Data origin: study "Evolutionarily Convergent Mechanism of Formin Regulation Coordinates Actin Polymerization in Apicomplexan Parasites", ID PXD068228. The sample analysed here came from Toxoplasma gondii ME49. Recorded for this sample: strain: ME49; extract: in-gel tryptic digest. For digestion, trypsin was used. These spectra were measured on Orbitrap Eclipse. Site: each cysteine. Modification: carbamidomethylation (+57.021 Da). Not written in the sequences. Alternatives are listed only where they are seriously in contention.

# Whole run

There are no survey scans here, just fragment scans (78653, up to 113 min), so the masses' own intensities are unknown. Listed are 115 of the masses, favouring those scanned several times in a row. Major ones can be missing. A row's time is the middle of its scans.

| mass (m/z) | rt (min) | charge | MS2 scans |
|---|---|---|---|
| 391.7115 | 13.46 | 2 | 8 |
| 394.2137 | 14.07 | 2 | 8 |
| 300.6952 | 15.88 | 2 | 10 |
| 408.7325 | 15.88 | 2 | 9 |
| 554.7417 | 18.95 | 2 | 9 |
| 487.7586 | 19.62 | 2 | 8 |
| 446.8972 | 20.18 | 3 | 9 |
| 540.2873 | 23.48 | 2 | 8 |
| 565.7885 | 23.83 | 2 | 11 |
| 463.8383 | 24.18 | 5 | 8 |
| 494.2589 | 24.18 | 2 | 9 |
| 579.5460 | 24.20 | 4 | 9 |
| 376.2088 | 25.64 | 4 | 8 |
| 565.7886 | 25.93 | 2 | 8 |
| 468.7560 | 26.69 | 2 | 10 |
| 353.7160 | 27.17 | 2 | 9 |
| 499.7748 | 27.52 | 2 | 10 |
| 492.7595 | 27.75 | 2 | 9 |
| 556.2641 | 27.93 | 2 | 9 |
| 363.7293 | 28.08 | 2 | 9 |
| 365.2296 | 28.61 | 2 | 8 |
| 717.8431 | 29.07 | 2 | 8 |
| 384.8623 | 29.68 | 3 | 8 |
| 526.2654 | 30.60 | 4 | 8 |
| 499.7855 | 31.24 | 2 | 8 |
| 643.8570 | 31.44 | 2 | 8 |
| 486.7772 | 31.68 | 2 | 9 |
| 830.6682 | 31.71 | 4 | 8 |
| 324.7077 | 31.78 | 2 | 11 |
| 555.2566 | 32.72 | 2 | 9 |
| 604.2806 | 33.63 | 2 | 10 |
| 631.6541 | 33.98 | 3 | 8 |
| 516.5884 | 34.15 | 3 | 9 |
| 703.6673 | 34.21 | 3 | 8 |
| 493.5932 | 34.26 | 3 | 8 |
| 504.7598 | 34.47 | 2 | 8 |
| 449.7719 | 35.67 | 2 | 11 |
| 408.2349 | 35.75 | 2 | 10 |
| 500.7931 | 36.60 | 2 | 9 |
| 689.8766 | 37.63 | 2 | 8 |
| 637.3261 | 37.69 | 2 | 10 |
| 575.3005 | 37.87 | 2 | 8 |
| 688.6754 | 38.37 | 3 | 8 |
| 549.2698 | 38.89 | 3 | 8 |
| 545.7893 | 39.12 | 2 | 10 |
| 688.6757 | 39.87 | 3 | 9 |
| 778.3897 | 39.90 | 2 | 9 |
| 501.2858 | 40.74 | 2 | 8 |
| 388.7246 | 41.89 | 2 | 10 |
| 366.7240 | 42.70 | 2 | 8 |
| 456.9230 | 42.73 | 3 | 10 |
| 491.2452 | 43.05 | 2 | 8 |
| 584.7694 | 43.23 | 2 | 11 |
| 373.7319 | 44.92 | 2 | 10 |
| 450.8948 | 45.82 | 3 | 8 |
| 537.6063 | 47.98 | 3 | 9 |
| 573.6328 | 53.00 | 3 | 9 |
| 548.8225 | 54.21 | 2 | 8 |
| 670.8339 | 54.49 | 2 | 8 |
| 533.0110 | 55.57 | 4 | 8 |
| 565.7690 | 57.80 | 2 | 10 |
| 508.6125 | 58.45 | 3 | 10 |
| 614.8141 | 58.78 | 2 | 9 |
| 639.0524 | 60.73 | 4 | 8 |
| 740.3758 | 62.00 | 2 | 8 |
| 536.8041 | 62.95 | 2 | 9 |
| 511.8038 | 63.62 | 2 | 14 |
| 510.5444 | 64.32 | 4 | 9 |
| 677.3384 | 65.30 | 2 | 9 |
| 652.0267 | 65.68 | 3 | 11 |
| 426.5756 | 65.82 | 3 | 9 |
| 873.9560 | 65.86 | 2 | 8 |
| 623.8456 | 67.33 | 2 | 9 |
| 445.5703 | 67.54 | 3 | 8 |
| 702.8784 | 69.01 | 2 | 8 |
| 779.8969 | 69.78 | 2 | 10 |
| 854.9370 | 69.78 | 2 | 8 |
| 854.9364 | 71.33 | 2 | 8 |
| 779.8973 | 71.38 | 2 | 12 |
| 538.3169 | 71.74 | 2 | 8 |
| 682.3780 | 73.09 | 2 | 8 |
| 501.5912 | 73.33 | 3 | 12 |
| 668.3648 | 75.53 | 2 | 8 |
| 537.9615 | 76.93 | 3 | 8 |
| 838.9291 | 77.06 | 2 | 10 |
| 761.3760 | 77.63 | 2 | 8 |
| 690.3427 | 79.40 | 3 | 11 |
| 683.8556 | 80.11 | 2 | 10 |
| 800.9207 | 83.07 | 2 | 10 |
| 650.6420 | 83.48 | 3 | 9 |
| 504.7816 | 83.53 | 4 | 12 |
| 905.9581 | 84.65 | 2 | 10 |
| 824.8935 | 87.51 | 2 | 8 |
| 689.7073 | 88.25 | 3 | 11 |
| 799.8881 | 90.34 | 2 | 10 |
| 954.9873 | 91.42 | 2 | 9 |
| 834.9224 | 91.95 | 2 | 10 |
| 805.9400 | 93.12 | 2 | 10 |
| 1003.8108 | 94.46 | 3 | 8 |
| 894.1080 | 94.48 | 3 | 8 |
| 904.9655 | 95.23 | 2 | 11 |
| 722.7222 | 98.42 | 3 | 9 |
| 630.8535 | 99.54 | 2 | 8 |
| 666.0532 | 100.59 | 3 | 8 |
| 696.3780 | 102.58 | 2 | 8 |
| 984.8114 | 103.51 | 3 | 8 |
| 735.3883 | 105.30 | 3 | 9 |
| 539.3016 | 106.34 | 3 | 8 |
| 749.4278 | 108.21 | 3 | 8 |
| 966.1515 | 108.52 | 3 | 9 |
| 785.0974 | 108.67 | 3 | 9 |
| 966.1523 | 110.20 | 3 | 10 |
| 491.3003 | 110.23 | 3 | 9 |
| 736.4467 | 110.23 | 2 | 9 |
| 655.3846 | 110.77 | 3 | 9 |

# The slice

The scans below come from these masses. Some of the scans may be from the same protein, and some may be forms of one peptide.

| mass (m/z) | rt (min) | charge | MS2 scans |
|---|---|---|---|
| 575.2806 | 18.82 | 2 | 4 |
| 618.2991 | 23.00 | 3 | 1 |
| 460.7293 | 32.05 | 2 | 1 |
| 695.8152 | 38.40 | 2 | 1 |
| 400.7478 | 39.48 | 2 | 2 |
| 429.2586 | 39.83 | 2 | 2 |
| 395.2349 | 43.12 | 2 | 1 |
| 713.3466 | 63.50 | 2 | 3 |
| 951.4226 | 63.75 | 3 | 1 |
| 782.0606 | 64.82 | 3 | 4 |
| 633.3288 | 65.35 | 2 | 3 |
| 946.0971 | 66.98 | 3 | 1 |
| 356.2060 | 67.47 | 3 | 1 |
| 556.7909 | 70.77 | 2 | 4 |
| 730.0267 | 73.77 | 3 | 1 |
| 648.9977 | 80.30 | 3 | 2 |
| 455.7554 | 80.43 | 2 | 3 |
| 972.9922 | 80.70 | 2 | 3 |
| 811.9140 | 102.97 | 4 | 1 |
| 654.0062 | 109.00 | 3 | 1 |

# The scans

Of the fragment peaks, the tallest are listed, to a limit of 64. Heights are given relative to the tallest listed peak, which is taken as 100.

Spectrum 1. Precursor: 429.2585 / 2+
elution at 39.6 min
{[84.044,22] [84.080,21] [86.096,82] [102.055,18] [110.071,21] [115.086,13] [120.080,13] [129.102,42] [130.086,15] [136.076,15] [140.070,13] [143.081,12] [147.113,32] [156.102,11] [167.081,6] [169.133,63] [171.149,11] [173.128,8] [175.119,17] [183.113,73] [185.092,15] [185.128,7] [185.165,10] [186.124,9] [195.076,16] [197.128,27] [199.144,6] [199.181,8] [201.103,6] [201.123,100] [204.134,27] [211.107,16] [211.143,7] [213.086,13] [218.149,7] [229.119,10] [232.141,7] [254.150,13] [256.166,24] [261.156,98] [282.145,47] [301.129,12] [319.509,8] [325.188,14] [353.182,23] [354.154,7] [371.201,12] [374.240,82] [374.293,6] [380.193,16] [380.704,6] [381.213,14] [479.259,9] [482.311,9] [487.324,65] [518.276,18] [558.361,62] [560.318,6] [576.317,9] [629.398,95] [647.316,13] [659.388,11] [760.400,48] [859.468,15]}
Candidate peptides: {"EVAALLGGK": "high"}
Fragment assignments:
84.044	E-H2O immonium
84.080	K-NH3 immonium
86.096	L/I immonium
102.055	a1
115.086	AA-CO internal
129.102	y1-H2O
130.086	y1-NH3
143.081	AA internal
147.113	y1
185.128	AL internal
186.124	y2-H2O
201.123	a2
204.134	y2
211.107	b2-H2O
229.119	b2
256.166	AAL internal
261.156	y3
282.145	b3-H2O
353.182	b4-H2O
374.240	y4
487.324	y5
558.361	y6
629.398	y7
Apparently also in the isolation window: ETVPVIEHYAK, 3+, precursor 429.23. Ions: y2 218.149, y3 381.213, y4 518.276, y5 647.316, y6 760.400, y7 859.468

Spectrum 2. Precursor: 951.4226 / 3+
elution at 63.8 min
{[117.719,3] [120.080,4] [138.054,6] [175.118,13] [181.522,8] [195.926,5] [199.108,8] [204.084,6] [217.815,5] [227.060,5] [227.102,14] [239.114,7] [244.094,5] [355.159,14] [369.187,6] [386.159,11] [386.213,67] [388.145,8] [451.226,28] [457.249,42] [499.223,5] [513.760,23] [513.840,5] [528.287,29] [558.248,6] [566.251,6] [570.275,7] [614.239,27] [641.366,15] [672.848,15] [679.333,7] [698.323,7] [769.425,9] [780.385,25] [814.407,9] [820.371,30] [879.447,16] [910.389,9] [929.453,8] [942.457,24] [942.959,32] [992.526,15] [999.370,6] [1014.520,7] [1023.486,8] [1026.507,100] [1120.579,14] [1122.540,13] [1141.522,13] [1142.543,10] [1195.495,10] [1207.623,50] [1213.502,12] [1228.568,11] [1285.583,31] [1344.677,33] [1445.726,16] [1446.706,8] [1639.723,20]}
Candidate peptides: {"AM[+15.9949]SGQSSSFSGGLPEQGSDPCQLAAPNR": "fairly high"}
Fragment assignments:
120.080	F immonium
175.118	y1
199.108	PE-CO internal
227.102	PE internal
355.159	PEQ internal
369.187	y3-NH3
386.213	y3
388.145	QGSD internal
457.249	y4
513.760	y9++
528.287	y5
614.239	PEQGSD internal
641.366	y6
698.323	y13-H2O++
769.425	y7
820.371	y15++
929.453	y8
1026.507	y9
1141.522	y10
1195.495	b13-H2O
1213.502	b13
1228.568	y11
1285.583	y12
1639.723	y15
Apparently also in the isolation window: AADQATHSQLVTLDFER, 2+, precursor 951.47. Ions: y3 451.226, b6 558.248, y4 566.251, y5 679.333, y6 780.385, y7 879.447, b9 910.389, b11 1122.540, y10 1207.623, y11 1344.677, y12 1445.726

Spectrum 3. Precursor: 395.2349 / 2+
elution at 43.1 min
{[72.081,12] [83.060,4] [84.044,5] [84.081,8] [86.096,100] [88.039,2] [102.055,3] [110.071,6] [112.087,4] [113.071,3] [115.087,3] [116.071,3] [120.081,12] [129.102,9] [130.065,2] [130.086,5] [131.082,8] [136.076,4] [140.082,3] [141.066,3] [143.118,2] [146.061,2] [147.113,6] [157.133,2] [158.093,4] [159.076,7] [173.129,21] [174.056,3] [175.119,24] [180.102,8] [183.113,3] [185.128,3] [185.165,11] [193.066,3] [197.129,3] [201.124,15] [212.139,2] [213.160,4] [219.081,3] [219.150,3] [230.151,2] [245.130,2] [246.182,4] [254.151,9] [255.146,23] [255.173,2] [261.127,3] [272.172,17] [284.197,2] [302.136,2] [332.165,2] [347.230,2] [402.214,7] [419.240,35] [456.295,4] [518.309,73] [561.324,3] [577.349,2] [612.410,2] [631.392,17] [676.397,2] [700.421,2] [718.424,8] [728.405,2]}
Candidate peptides: {"ASLVFPR": "medium", "ASIVFPR": "very low"}
Mass alone cannot separate the I and L versions.
Fragment assignments under the best match:
72.081	V immonium
86.096	L/I immonium
112.087	R-NH3 immonium
120.081	F immonium
131.082	a2
141.066	b2-H2O
158.093	y1-NH3
159.076	b2
173.129	SL-CO internal
175.119	y1
183.113	SL-H2O internal
185.165	LV-CO internal
201.124	SL internal
213.160	LV internal
245.130	FP internal
254.151	b3-H2O
255.146	y2-NH3
272.172	y2
402.214	y3-NH3
419.240	y3
518.309	y4
631.392	y5
700.421	y6-H2O
718.424	y6

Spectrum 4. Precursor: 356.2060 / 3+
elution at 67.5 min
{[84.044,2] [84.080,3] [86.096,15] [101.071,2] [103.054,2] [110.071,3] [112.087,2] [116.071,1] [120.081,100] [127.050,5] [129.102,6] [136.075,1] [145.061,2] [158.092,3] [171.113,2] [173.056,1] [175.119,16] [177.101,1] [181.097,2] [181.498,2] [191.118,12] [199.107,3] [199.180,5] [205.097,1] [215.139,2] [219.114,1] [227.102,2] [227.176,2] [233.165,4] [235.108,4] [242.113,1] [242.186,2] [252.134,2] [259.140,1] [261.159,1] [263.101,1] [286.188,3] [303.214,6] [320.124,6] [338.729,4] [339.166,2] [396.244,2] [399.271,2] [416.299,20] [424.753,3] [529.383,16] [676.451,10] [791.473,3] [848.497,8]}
Candidate peptides: {"AFGDFLLKR": "high"}
Fragment assignments:
84.080	K-NH3 immonium
86.096	L/I immonium
112.087	R-NH3 immonium
120.081	F immonium
145.061	GD-CO internal
158.092	y1-NH3
173.056	GD internal
175.119	y1
177.101	FG-CO internal
191.118	a2
199.180	LL-CO internal
205.097	FG internal
219.114	b2
227.176	LL internal
233.165	FL-CO internal
235.108	DF-CO internal
242.186	LK internal
261.159	FL internal
263.101	DF internal
286.188	y2-NH3
303.214	y2
320.124	FGD internal
338.729	y5++
396.244	y6++
399.271	y3-NH3
416.299	y3
424.753	y7++
529.383	y4
676.451	y5
791.473	y6
848.497	y7

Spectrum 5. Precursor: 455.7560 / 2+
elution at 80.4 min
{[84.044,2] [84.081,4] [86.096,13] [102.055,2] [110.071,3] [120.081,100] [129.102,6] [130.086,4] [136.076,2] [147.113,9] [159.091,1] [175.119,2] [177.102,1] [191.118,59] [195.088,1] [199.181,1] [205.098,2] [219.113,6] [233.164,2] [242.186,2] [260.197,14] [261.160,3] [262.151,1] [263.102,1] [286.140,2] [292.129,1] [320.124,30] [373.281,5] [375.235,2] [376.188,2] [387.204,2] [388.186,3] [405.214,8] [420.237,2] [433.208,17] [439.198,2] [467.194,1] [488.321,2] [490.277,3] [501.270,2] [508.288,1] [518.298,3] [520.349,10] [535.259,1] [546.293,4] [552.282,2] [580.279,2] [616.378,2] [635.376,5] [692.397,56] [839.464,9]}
Relative to scan 4, the neutral mass is about 156.10 Da lighter. Recurring here: scan 4's b2. Moved by the same mass: scan 4's y2 to 147.113 (y1 here), y3 to 260.197 (y2 here), y4 to 373.281 (y3 here), y5 to 520.349 (y4 here), y6 to 635.376 (y5 here).
Candidate peptides: {"AFGDFLLK": "high"}
Fragment assignments:
84.081	K-NH3 immonium
86.096	L/I immonium
120.081	F immonium
129.102	y1-H2O
130.086	y1-NH3
147.113	y1
177.102	FG-CO internal
191.118	a2
205.098	FG internal
219.113	b2
233.164	FL-CO internal
242.186	y2-H2O
260.197	y2
261.160	FL internal
263.102	DF internal
320.124	FGD internal
373.281	y3
376.188	DFL internal
420.237	y7++
433.208	GDFL internal
467.194	FGDF internal
520.349	y4
635.376	y5
692.397	y6
839.464	y7

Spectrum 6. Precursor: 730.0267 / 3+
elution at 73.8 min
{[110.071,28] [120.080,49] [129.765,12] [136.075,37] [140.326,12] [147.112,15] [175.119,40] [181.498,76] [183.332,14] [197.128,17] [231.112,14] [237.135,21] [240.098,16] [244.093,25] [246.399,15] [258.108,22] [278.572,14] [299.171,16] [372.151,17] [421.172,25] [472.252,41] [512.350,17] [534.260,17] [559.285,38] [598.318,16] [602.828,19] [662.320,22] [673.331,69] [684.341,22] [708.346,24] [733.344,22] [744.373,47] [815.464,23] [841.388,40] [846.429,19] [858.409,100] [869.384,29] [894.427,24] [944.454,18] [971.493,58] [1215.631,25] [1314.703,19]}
Candidate peptides: {"YGAELQALNEQLNANSPAER": "high"}
Fragment assignments:
136.075	Y immonium
175.119	y1
240.098	EQ-H2O internal
244.093	NE internal
258.108	EQ internal
299.171	ALN internal
372.151	NEQ internal
421.172	b4
472.252	y4
534.260	b5
559.285	y5
662.320	b6
673.331	y6
733.344	b7
744.373	y7
841.388	y8-NH3
846.429	b8
858.409	y8
971.493	y9

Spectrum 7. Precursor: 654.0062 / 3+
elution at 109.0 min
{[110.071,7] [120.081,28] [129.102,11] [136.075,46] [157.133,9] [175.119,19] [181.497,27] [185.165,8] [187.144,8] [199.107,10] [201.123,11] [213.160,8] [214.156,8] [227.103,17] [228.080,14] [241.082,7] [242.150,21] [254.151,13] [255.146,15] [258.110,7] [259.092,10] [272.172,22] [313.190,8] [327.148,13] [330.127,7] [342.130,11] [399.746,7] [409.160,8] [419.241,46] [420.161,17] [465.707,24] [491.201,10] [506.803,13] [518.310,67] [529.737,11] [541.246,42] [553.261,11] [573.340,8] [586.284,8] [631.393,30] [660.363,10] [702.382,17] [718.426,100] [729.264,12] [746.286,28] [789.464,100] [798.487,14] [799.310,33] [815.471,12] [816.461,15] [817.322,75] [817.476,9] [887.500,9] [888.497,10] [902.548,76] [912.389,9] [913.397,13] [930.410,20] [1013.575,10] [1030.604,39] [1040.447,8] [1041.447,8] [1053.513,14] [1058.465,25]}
Candidate peptides: {"QETEEEAIQLASLVFPR": "high"}
Fragment assignments:
120.081	F immonium
175.119	y1
185.165	LV-CO internal
201.123	SL internal
213.160	LV internal
214.156	IQ-CO internal
241.082	b2-NH3
242.150	IQ internal
255.146	y2-NH3
258.110	b2
259.092	EE internal
272.172	y2
313.190	AIQ internal
330.127	EEA internal
342.130	b3-NH3
419.241	y3
506.803	y9-H2O++
518.310	y4
631.393	y5
718.426	y6
729.264	b6-NH3
746.286	b6
789.464	y7
799.310	b7-H2O
817.322	b7
902.548	y8
912.389	b8-H2O
930.410	b8
1013.575	y9-NH3
1030.604	y9
1040.447	b9-H2O
1041.447	b9-NH3
1058.465	b9

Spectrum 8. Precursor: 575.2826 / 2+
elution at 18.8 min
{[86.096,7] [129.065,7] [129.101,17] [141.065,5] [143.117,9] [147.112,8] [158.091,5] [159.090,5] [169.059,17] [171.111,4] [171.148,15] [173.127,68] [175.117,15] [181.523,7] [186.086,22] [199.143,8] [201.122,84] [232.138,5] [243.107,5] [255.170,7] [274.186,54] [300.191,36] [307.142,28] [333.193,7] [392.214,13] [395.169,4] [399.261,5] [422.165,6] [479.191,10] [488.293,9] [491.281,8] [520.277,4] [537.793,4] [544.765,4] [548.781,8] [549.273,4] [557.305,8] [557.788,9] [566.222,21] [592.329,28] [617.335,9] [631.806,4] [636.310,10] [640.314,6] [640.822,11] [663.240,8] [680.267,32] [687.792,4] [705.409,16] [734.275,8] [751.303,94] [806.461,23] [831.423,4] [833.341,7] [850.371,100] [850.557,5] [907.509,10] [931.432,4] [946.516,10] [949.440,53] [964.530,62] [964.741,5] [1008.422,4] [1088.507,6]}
Candidate peptides: {"SLVVANSGDCK": "high"}
Fragment assignments:
86.096	L/I immonium
129.101	y1-H2O
143.117	VA-CO internal
147.112	y1
158.091	AN-CO internal
171.111	VA internal
171.148	VV-CO internal
173.127	a2
186.086	AN internal
199.143	VV internal
201.122	b2
300.191	b3
307.142	y2
399.261	b4
422.165	y3
479.191	y4
566.222	y5
663.240	y6-NH3
680.267	y6
734.275	y7-NH3
751.303	y7
833.341	y8-NH3
850.371	y8
931.432	y9-H2O
949.440	y9

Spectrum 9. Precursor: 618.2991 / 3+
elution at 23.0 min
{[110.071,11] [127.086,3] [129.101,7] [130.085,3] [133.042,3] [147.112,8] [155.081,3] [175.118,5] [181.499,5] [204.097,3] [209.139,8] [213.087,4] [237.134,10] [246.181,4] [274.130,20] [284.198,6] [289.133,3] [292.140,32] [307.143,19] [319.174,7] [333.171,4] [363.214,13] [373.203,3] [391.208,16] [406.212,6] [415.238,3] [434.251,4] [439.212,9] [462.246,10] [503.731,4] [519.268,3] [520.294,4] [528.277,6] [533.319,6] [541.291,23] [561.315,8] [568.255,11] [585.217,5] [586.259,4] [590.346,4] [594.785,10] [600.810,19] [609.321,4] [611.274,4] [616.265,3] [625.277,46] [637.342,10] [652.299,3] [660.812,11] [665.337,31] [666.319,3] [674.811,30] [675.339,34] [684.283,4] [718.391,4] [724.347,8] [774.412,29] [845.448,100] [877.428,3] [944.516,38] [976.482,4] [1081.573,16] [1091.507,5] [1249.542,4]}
Candidate peptides: {"LREEHPDEENVVVCK": "high"}
Fragment assignments:
110.071	H immonium
127.086	b2-NH3++
129.101	y1-H2O
130.085	y1-NH3
133.042	C(cam) immonium
147.112	y1
289.133	y2-H2O
307.143	y2
333.171	b5++
406.212	y3
439.212	b7++
503.731	b8++
528.277	b4
568.255	b9++
585.217	PDEEN internal
594.785	y10++
616.265	b10-H2O++
625.277	b10++
637.342	a5
665.337	b5
674.811	b11++
684.283	PDEENV internal
718.391	y6
724.347	b12++
877.428	b7
976.482	y8
1091.507	y9
1249.542	b10

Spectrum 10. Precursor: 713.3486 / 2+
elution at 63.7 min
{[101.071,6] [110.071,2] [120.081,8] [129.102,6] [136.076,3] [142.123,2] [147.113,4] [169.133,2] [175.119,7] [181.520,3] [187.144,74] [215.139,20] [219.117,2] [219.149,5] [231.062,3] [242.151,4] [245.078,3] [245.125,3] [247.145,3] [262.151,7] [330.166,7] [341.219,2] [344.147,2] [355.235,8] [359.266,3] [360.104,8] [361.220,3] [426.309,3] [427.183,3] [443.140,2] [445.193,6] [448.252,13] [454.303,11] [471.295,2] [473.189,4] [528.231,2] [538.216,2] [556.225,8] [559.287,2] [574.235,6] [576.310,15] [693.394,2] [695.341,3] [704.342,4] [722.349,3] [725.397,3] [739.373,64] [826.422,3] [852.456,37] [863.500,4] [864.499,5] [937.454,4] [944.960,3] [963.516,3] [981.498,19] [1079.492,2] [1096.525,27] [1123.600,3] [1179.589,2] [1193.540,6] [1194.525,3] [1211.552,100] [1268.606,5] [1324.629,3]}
Candidate peptides: {"TLDDEIYQSVSR": "high"}
Fragment assignments:
101.071	Q immonium
136.076	Y immonium
175.119	y1
187.144	a2
215.139	b2
231.062	DD internal
245.078	DE internal
245.125	y2-NH3
262.151	y2
330.166	b3
344.147	LDD internal
360.104	DDE internal
361.220	y3
427.183	b4-H2O
445.193	b4
448.252	y4
473.189	LDDE internal
556.225	b5-H2O
559.287	y5-NH3
574.235	b5
576.310	y5
704.342	precursor-H2O++
722.349	y6-NH3
739.373	y6
852.456	y7
981.498	y8
1079.492	y9-NH3
1096.525	y9
1193.540	y10-H2O
1194.525	y10-NH3
1211.552	y10
1324.629	y11

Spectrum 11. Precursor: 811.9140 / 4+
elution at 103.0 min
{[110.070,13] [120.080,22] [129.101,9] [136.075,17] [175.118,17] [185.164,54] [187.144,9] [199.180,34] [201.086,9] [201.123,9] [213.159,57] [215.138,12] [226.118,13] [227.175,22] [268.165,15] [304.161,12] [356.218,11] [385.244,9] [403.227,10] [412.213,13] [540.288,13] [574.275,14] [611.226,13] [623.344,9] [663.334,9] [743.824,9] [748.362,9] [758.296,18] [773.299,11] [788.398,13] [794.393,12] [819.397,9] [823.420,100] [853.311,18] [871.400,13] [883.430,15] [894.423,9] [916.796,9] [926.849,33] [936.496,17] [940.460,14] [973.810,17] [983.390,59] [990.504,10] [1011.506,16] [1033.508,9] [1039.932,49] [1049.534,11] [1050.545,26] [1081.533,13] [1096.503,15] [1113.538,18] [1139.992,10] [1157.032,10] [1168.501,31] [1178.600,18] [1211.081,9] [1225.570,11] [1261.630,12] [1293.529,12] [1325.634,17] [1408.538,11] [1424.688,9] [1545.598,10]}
Candidate peptides: {"VLLTAVIDGHGGPQVAEYVM[+15.9949]QNLPWHVER": "fairly high"}
Fragment assignments:
110.070	H immonium
136.075	Y immonium
175.118	y1
185.164	a2
187.144	LT-CO internal
199.180	LL-CO internal
201.086	AE internal
213.159	b2
215.138	LT internal
226.118	PQ internal
227.175	LL internal
304.161	y2
385.244	LTAV internal
403.227	y3
412.213	y6++
540.288	y4
663.334	y10++
794.393	y12++
823.420	y6
883.430	y23+++
894.423	y14++
936.496	y7
973.810	y26+++
1011.506	y27+++
1033.508	y8-NH3
1050.545	y8
1081.533	y19-CH4SO++
1113.538	y19++
1178.600	y9
1325.634	y10
1424.688	y11

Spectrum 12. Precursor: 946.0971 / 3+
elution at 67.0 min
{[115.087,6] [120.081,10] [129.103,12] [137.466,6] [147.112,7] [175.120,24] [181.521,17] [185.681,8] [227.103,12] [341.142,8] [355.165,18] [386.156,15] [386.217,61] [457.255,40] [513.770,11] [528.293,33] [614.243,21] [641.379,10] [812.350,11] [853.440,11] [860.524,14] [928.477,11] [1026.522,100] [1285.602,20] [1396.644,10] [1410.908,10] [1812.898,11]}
Relative to scan 2, the neutral mass is about 15.98 Da lighter. The peaks in common include scan 2's y1, y3, y4, y5, y6, y9, y9++ and y12.
Candidate peptides: {"AMSGQSSSFSGGLPEQGSDPCQLAAPNR": "fairly high"}
Fragment assignments:
120.081	F immonium
175.120	y1
227.103	PE internal
355.165	PEQ internal
386.217	y3
457.255	y4
513.770	y9++
528.293	y5
614.243	PEQGSD internal
641.379	y6
1026.522	y9
1285.602	y12
1396.644	y13-NH3

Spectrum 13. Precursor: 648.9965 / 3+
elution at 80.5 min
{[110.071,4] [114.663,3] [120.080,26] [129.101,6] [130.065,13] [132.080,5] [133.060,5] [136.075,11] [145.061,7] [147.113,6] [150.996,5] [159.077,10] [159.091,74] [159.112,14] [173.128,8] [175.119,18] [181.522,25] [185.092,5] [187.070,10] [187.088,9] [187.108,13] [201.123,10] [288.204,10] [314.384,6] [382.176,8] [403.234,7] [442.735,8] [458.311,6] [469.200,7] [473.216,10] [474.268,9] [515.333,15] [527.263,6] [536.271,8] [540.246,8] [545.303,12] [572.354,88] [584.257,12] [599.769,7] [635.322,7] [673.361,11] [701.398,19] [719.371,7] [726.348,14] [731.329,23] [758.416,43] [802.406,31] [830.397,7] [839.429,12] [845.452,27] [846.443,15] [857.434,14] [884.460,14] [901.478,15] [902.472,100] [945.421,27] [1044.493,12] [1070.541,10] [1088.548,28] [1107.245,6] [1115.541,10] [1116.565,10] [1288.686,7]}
Candidate peptides: {"VSSGPSAASLWGSGEGGGILR": "high"}
Fragment assignments:
145.061	SG internal
159.077	SA internal
159.091	W immonium
159.112	a2
173.128	SL-CO internal
175.119	y1
185.092	PS internal
187.070	GE internal
187.108	b2
201.123	SL internal
288.204	y2
442.735	y10-H2O++
458.311	y4
515.333	y5
536.271	y11-NH3++
572.354	y6
701.398	y7
726.348	b9-H2O
758.416	y8
839.429	b10-H2O
845.452	y9
857.434	b10
884.460	y10-H2O
902.472	y10
1070.541	y11-H2O
1088.548	y11
1288.686	y13

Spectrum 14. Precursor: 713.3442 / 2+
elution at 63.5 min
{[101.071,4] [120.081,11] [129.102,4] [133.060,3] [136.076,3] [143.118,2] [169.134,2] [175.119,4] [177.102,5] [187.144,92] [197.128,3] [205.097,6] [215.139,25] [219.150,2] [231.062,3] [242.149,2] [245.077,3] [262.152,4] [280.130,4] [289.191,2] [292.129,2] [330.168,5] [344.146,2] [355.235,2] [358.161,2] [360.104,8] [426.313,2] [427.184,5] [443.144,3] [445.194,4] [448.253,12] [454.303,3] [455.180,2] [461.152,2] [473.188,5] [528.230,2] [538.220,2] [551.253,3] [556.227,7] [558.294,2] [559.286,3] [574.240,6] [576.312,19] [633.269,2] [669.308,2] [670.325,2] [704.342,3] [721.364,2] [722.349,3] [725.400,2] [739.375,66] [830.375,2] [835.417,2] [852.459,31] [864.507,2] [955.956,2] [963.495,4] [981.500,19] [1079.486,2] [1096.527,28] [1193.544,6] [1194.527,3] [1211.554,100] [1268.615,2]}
Same precursor as scan 10 and at about the same time. The peaks in common include scan 10's y2, y4, y5, y6, y7, y8, y9 and y10.
Candidate peptides: {"TLDDEIYQSVSR": "high"}
Fragment assignments:
101.071	Q immonium
136.076	Y immonium
175.119	y1
187.144	a2
197.128	b2-H2O
215.139	b2
231.062	DD internal
245.077	DE internal
262.152	y2
292.129	YQ internal
330.168	b3
344.146	LDD internal
358.161	DEI internal
360.104	DDE internal
427.184	b4-H2O
445.194	b4
448.253	y4
473.188	LDDE internal
556.227	b5-H2O
559.286	y5-NH3
574.240	b5
576.312	y5
669.308	b6-H2O
704.342	precursor-H2O++
721.364	y6-H2O
722.349	y6-NH3
739.375	y6
852.459	y7
963.495	y8-H2O
981.500	y8
1096.527	y9
1193.544	y10-H2O
1194.527	y10-NH3
1211.554	y10

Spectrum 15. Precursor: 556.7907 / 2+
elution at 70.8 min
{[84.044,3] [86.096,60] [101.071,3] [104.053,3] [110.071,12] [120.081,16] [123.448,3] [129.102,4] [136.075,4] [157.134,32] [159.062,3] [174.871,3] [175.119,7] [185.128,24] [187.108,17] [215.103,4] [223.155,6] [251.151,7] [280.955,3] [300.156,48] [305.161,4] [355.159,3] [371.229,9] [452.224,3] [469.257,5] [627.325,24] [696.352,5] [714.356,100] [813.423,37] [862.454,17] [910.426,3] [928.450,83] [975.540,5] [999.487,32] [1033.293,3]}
Candidate peptides: {"LADVSASFFR": "high"}
Fragment assignments:
86.096	L/I immonium
120.081	F immonium
157.134	a2
175.119	y1
185.128	b2
187.108	VS internal
215.103	DV internal
300.156	b3
305.161	y2-NH3
452.224	y3-NH3
469.257	y3
627.325	y5
696.352	y6-H2O
714.356	y6
813.423	y7
928.450	y8
999.487	y9

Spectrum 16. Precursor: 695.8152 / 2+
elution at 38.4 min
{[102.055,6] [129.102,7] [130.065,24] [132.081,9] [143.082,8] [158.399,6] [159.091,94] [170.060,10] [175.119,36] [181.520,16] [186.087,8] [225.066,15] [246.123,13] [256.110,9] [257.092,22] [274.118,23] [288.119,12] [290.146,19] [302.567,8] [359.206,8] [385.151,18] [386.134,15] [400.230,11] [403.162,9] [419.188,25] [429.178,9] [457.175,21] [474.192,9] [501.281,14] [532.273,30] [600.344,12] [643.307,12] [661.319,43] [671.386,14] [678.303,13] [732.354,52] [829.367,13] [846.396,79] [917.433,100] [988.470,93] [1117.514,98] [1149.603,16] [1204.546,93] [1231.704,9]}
Candidate peptides: {"WSEAANAEIEDR": "high"}
Fragment assignments:
102.055	E immonium
143.082	AA internal
159.091	W immonium
175.119	y1
186.087	AN internal
246.123	a2
256.110	b2-H2O
274.118	b2
288.119	SEA internal
290.146	y2
385.151	b3-H2O
403.162	b3
419.188	y3
532.273	y4
643.307	y5-H2O
661.319	y5
732.354	y6
829.367	y7-NH3
846.396	y7
917.433	y8
988.470	y9
1117.514	y10
1204.546	y11
Apparently also in the isolation window: ASTSVTYTSGGGNCAAVTAGPR, 3+, precursor 695.66. Ions: y4 400.230, y5 501.281, y6 600.344, y7 671.386

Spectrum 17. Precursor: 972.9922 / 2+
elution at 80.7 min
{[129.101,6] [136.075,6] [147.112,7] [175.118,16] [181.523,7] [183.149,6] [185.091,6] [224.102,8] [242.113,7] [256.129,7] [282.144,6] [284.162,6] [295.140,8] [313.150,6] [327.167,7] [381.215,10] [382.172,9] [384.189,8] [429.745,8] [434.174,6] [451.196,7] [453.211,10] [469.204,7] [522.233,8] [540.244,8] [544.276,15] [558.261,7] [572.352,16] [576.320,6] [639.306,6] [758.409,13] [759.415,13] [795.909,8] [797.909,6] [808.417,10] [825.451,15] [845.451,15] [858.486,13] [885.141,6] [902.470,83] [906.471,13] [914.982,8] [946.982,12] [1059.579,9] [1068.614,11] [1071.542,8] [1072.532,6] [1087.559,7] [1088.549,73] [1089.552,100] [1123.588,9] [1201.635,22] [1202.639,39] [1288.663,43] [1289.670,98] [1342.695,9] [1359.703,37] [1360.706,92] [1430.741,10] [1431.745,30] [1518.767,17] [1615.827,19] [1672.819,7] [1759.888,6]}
The same neutral mass as scan 13, at another charge and at about the same time. The peaks in common include scan 13's y1, y6, y8, y9, y10, y11 and y13.
Candidate peptides: {"VSSGPSAASLWGSGEGGGILR": "high"}
Fragment assignments:
175.118	y1
224.102	SGP-H2O internal
242.113	SGP internal
256.129	b3-H2O
313.150	b4-H2O
327.167	PSAA internal
572.352	y6
639.306	b8-H2O
758.409	y8
845.451	y9
902.470	y10
1088.549	y11
1201.635	y12
1288.663	y13
1359.703	y14
1430.741	y15

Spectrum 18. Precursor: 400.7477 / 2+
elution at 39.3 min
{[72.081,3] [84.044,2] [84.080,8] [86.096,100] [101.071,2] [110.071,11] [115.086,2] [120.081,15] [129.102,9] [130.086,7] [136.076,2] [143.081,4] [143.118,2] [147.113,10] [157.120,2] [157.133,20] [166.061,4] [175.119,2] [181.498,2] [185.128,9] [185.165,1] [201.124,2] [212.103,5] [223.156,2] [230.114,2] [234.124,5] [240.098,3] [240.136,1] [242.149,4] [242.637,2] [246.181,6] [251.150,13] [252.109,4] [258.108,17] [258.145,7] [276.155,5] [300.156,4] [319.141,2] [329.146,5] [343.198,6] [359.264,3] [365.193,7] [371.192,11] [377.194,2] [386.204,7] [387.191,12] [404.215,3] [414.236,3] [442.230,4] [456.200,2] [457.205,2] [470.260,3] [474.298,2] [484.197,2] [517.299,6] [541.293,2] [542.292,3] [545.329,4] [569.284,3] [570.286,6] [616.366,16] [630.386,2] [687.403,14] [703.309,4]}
Candidate peptides: {"LAAADLVK": "high"}
Fragment assignments:
72.081	V immonium
84.080	K-NH3 immonium
86.096	L/I immonium
115.086	AA-CO internal
129.102	y1-H2O
130.086	y1-NH3
143.081	AA internal
147.113	y1
157.133	a2
185.128	b2
246.181	y2
258.108	AAD internal
300.156	ADL internal
329.146	AAAD internal
359.264	y3
371.192	AADL internal
414.236	a5
442.230	b5
545.329	y5
616.366	y6
687.403	y7

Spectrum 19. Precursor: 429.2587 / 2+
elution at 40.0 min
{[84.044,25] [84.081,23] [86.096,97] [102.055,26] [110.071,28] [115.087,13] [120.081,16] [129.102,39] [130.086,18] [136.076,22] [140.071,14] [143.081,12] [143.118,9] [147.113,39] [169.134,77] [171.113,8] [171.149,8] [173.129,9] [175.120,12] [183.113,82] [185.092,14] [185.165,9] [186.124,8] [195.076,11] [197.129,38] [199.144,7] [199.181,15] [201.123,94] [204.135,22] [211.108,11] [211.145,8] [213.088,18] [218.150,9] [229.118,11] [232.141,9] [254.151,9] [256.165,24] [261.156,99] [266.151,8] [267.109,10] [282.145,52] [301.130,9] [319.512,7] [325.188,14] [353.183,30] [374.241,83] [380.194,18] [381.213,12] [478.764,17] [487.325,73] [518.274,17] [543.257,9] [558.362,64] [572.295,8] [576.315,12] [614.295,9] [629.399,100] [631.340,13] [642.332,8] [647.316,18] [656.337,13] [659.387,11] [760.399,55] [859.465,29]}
The same precursor as scan 1 and at about the same time. The peaks in common include scan 1's b2, y1, y2, y3, y4, y5, y6 and y7.
Candidate peptides: {"EVAALLGGK": "high"}
Fragment assignments:
84.044	E-H2O immonium
84.081	K-NH3 immonium
86.096	L/I immonium
102.055	a1
115.087	AA-CO internal
129.102	y1-H2O
130.086	y1-NH3
143.081	AA internal
143.118	VA-CO internal
147.113	y1
171.113	VA internal
186.124	y2-H2O
201.123	a2
204.135	y2
211.108	b2-H2O
229.118	b2
256.165	AAL internal
261.156	y3
282.145	b3-H2O
353.183	b4-H2O
374.241	y4
487.325	y5
558.362	y6
629.399	y7
Apparently also in the isolation window: ETVPVIEHYAK, 3+, precursor 429.23. Ions: y2 218.150, y3 381.213, y4 518.274, y5 647.316, y6 760.399, y7 859.465

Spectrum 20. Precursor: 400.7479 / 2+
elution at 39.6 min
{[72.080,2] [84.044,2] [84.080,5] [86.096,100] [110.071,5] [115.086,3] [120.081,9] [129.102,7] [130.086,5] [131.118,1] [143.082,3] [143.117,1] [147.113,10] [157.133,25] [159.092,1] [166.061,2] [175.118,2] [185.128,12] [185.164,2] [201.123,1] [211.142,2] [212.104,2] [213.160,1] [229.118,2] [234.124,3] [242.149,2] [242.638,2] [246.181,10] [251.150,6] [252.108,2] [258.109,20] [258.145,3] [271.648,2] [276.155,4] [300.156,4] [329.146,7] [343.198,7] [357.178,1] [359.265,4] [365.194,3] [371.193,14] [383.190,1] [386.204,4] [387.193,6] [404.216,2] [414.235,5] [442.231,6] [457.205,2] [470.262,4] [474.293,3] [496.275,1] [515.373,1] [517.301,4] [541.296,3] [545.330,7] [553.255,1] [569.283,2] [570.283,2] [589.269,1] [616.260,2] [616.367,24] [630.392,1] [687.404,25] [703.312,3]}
The same precursor as scan 18 and at about the same time. The peaks in common include scan 18's b2, b5, y1, y2, y3, y5, y6 and y7.
Candidate peptides: {"LAAADLVK": "high"}
Fragment assignments:
72.080	V immonium
84.080	K-NH3 immonium
86.096	L/I immonium
115.086	AA-CO internal
129.102	y1-H2O
130.086	y1-NH3
143.082	AA internal
147.113	y1
157.133	a2
185.128	b2
185.164	LV-CO internal
201.123	DL-CO internal
213.160	LV internal
229.118	DL internal
246.181	y2
258.109	AAD internal
300.156	ADL internal
329.146	AAAD internal
359.265	y3
371.193	AADL internal
414.235	a5
442.231	b5
474.293	y4
545.330	y5
616.367	y6
687.404	y7

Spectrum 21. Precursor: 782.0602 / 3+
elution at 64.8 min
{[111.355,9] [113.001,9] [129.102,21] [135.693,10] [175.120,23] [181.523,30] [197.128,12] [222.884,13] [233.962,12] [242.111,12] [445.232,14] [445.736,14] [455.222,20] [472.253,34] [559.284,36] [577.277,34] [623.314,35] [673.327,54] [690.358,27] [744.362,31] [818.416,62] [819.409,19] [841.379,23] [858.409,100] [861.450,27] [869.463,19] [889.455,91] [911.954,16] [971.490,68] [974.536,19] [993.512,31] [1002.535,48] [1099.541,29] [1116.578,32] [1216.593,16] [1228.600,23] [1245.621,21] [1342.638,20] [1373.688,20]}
Relative to scan 6, this peptide measures about 156.10 Da heavier. The peaks in common include that scan's y1, y4, y5, y6, y7, y8 and y9. Moved by the same mass: scan 6's b4 to 577.277 (b5 here), b5 to 690.358 (b6 here), b6 to 818.416 (b7 here), b7 to 889.455 (b8 here), b8 to 1002.535 (b9 here).
Candidate peptides: {"RYGAELQALNEQLNANSPAER": "high"}
Fragment assignments:
175.120	y1
445.232	b8++
445.736	b8++ isotope
455.222	y4-NH3
472.253	y4
559.284	y5
577.277	b5
623.314	b11++
673.327	y6
690.358	b6
744.362	y7
818.416	b7
819.409	y15-NH3++
841.379	y8-NH3
858.409	y8
889.455	b8
971.490	y9
1002.535	b9
1099.541	y10
1116.578	b10
1228.600	y11
1245.621	b11
1342.638	y12
1373.688	b12

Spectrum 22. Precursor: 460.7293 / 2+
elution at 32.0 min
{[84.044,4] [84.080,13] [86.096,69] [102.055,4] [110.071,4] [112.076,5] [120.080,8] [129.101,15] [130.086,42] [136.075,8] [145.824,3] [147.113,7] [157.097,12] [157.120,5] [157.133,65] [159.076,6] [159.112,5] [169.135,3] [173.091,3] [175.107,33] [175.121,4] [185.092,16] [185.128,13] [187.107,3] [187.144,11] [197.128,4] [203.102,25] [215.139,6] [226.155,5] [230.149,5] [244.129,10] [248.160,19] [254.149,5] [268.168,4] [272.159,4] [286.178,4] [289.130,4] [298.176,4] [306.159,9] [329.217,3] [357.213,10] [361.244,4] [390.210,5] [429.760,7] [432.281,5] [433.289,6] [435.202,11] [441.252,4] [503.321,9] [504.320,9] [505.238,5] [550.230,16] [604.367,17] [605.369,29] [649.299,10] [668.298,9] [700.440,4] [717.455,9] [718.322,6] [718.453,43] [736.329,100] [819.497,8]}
Candidate peptides: {"AISVDEMR": "high"}
Fragment assignments:
84.044	E-H2O immonium
86.096	L/I immonium
102.055	E immonium
157.133	a2
175.121	y1
185.128	b2
254.149	b3-H2O
272.159	b3
289.130	y2-NH3
306.159	y2
435.202	y3
550.230	y4
649.299	y5
718.322	y6-H2O
736.329	y6

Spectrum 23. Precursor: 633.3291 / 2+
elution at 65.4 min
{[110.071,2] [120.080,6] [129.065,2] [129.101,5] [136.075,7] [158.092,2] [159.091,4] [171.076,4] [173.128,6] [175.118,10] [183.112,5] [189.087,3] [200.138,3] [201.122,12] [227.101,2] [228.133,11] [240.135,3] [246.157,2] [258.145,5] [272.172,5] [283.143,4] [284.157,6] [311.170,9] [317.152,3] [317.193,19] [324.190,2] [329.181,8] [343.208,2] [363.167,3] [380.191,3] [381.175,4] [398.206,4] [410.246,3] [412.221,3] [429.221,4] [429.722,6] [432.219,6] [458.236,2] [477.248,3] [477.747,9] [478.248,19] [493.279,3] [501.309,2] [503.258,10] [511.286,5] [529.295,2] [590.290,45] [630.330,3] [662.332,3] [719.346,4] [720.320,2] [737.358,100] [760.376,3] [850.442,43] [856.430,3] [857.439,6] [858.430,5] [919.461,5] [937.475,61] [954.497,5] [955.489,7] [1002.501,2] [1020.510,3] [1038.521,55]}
Candidate peptides: {"AGVTSLFSADAAR": "high"}
Fragment assignments:
120.080	F immonium
129.065	b2
158.092	y1-NH3
171.076	TS-H2O internal
173.128	VT-CO internal
175.118	y1
183.112	VT-H2O internal
189.087	TS internal
200.138	a3
201.122	VT internal
228.133	b3
240.135	GVT-H2O internal
246.157	y2
258.145	GVT internal
311.170	b4-H2O
317.193	y3
329.181	b4
398.206	b5-H2O
432.219	y4
503.258	y5
511.286	b6-H2O
529.295	b6
590.290	y6
719.346	y7-H2O
720.320	y7-NH3
737.358	y7
850.442	y8
919.461	y9-H2O
937.475	y9
1002.501	b11-H2O
1020.510	b11
1038.521	y10

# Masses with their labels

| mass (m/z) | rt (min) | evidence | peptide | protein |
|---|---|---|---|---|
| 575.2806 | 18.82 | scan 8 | SLVVANSGDCK | Protein phosphatase 2C domain-containing protein (S8FZM1) |
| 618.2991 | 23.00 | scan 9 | LREEHPDEENVVVCK | Protein phosphatase 2C domain-containing protein (S8FZM1) |
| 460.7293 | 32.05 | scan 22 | AISVDEMR | Protein phosphatase 2C domain-containing protein (S8FZM1) |
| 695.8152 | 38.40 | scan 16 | WSEAANAEIEDR | Protein phosphatase 2C domain-containing protein (S8FZM1) |
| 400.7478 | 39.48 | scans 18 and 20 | LAAADLVK | Protein phosphatase 2C domain-containing protein (S8FZM1) |
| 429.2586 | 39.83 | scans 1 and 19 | EVAALLGGK | Protein phosphatase 2C domain-containing protein (S8FZM1) |
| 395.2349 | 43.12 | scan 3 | ASLVFPR (I or L uncertain) | Protein phosphatase 2C domain-containing protein (S8FZM1) |
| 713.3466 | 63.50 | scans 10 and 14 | TLDDEIYQSVSR | Protein phosphatase 2C domain-containing protein (S8FZM1) |
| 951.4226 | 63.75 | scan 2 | AM[+15.9949]SGQSSSFSGGLPEQGSDPCQLAAPNR | Protein phosphatase 2C domain-containing protein (S8FZM1) |
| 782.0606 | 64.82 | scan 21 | RYGAELQALNEQLNANSPAER | Protein phosphatase 2C domain-containing protein (S8FZM1) |
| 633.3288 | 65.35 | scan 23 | AGVTSLFSADAAR | Protein phosphatase 2C domain-containing protein (S8FZM1) |
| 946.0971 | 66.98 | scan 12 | AMSGQSSSFSGGLPEQGSDPCQLAAPNR | Protein phosphatase 2C domain-containing protein (S8FZM1) |
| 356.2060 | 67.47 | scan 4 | AFGDFLLKR | Protein phosphatase 2C domain-containing protein (S8FZM1) |
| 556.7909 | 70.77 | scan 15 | LADVSASFFR | Protein phosphatase 2C domain-containing protein (S8FZM1) |
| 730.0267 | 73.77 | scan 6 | YGAELQALNEQLNANSPAER | Protein phosphatase 2C domain-containing protein (S8FZM1) |
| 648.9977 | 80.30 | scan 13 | VSSGPSAASLWGSGEGGGILR | Protein phosphatase 2C domain-containing protein (S8FZM1) |
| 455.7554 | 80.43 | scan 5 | AFGDFLLK | Protein phosphatase 2C domain-containing protein (S8FZM1) |
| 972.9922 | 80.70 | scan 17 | VSSGPSAASLWGSGEGGGILR | Protein phosphatase 2C domain-containing protein (S8FZM1) |
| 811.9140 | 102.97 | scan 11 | VLLTAVIDGHGGPQVAEYVM[+15.9949]QNLPWHVER | Protein phosphatase 2C domain-containing protein (S8FZM1) |
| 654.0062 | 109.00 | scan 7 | QETEEEAIQLASLVFPR | Protein phosphatase 2C domain-containing protein (S8FZM1) |

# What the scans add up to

- Scans 1, 2, 3, 4, 5, 6, 7, 8, 9, 10, 11, 12, 13, 14, 15, 16, 17, 18, 19, 20, 21, 22 and 23: 18 peptides of Protein phosphatase 2C domain-containing protein (TGME49_218590, S8FZM1). These scans cover residues 337-346, 375-395, 404-415, 445-470, 507-535, 579-590, 615-625, 631-651, 654-668, 711-719, 798-846 and 857-864 of its 900 residues.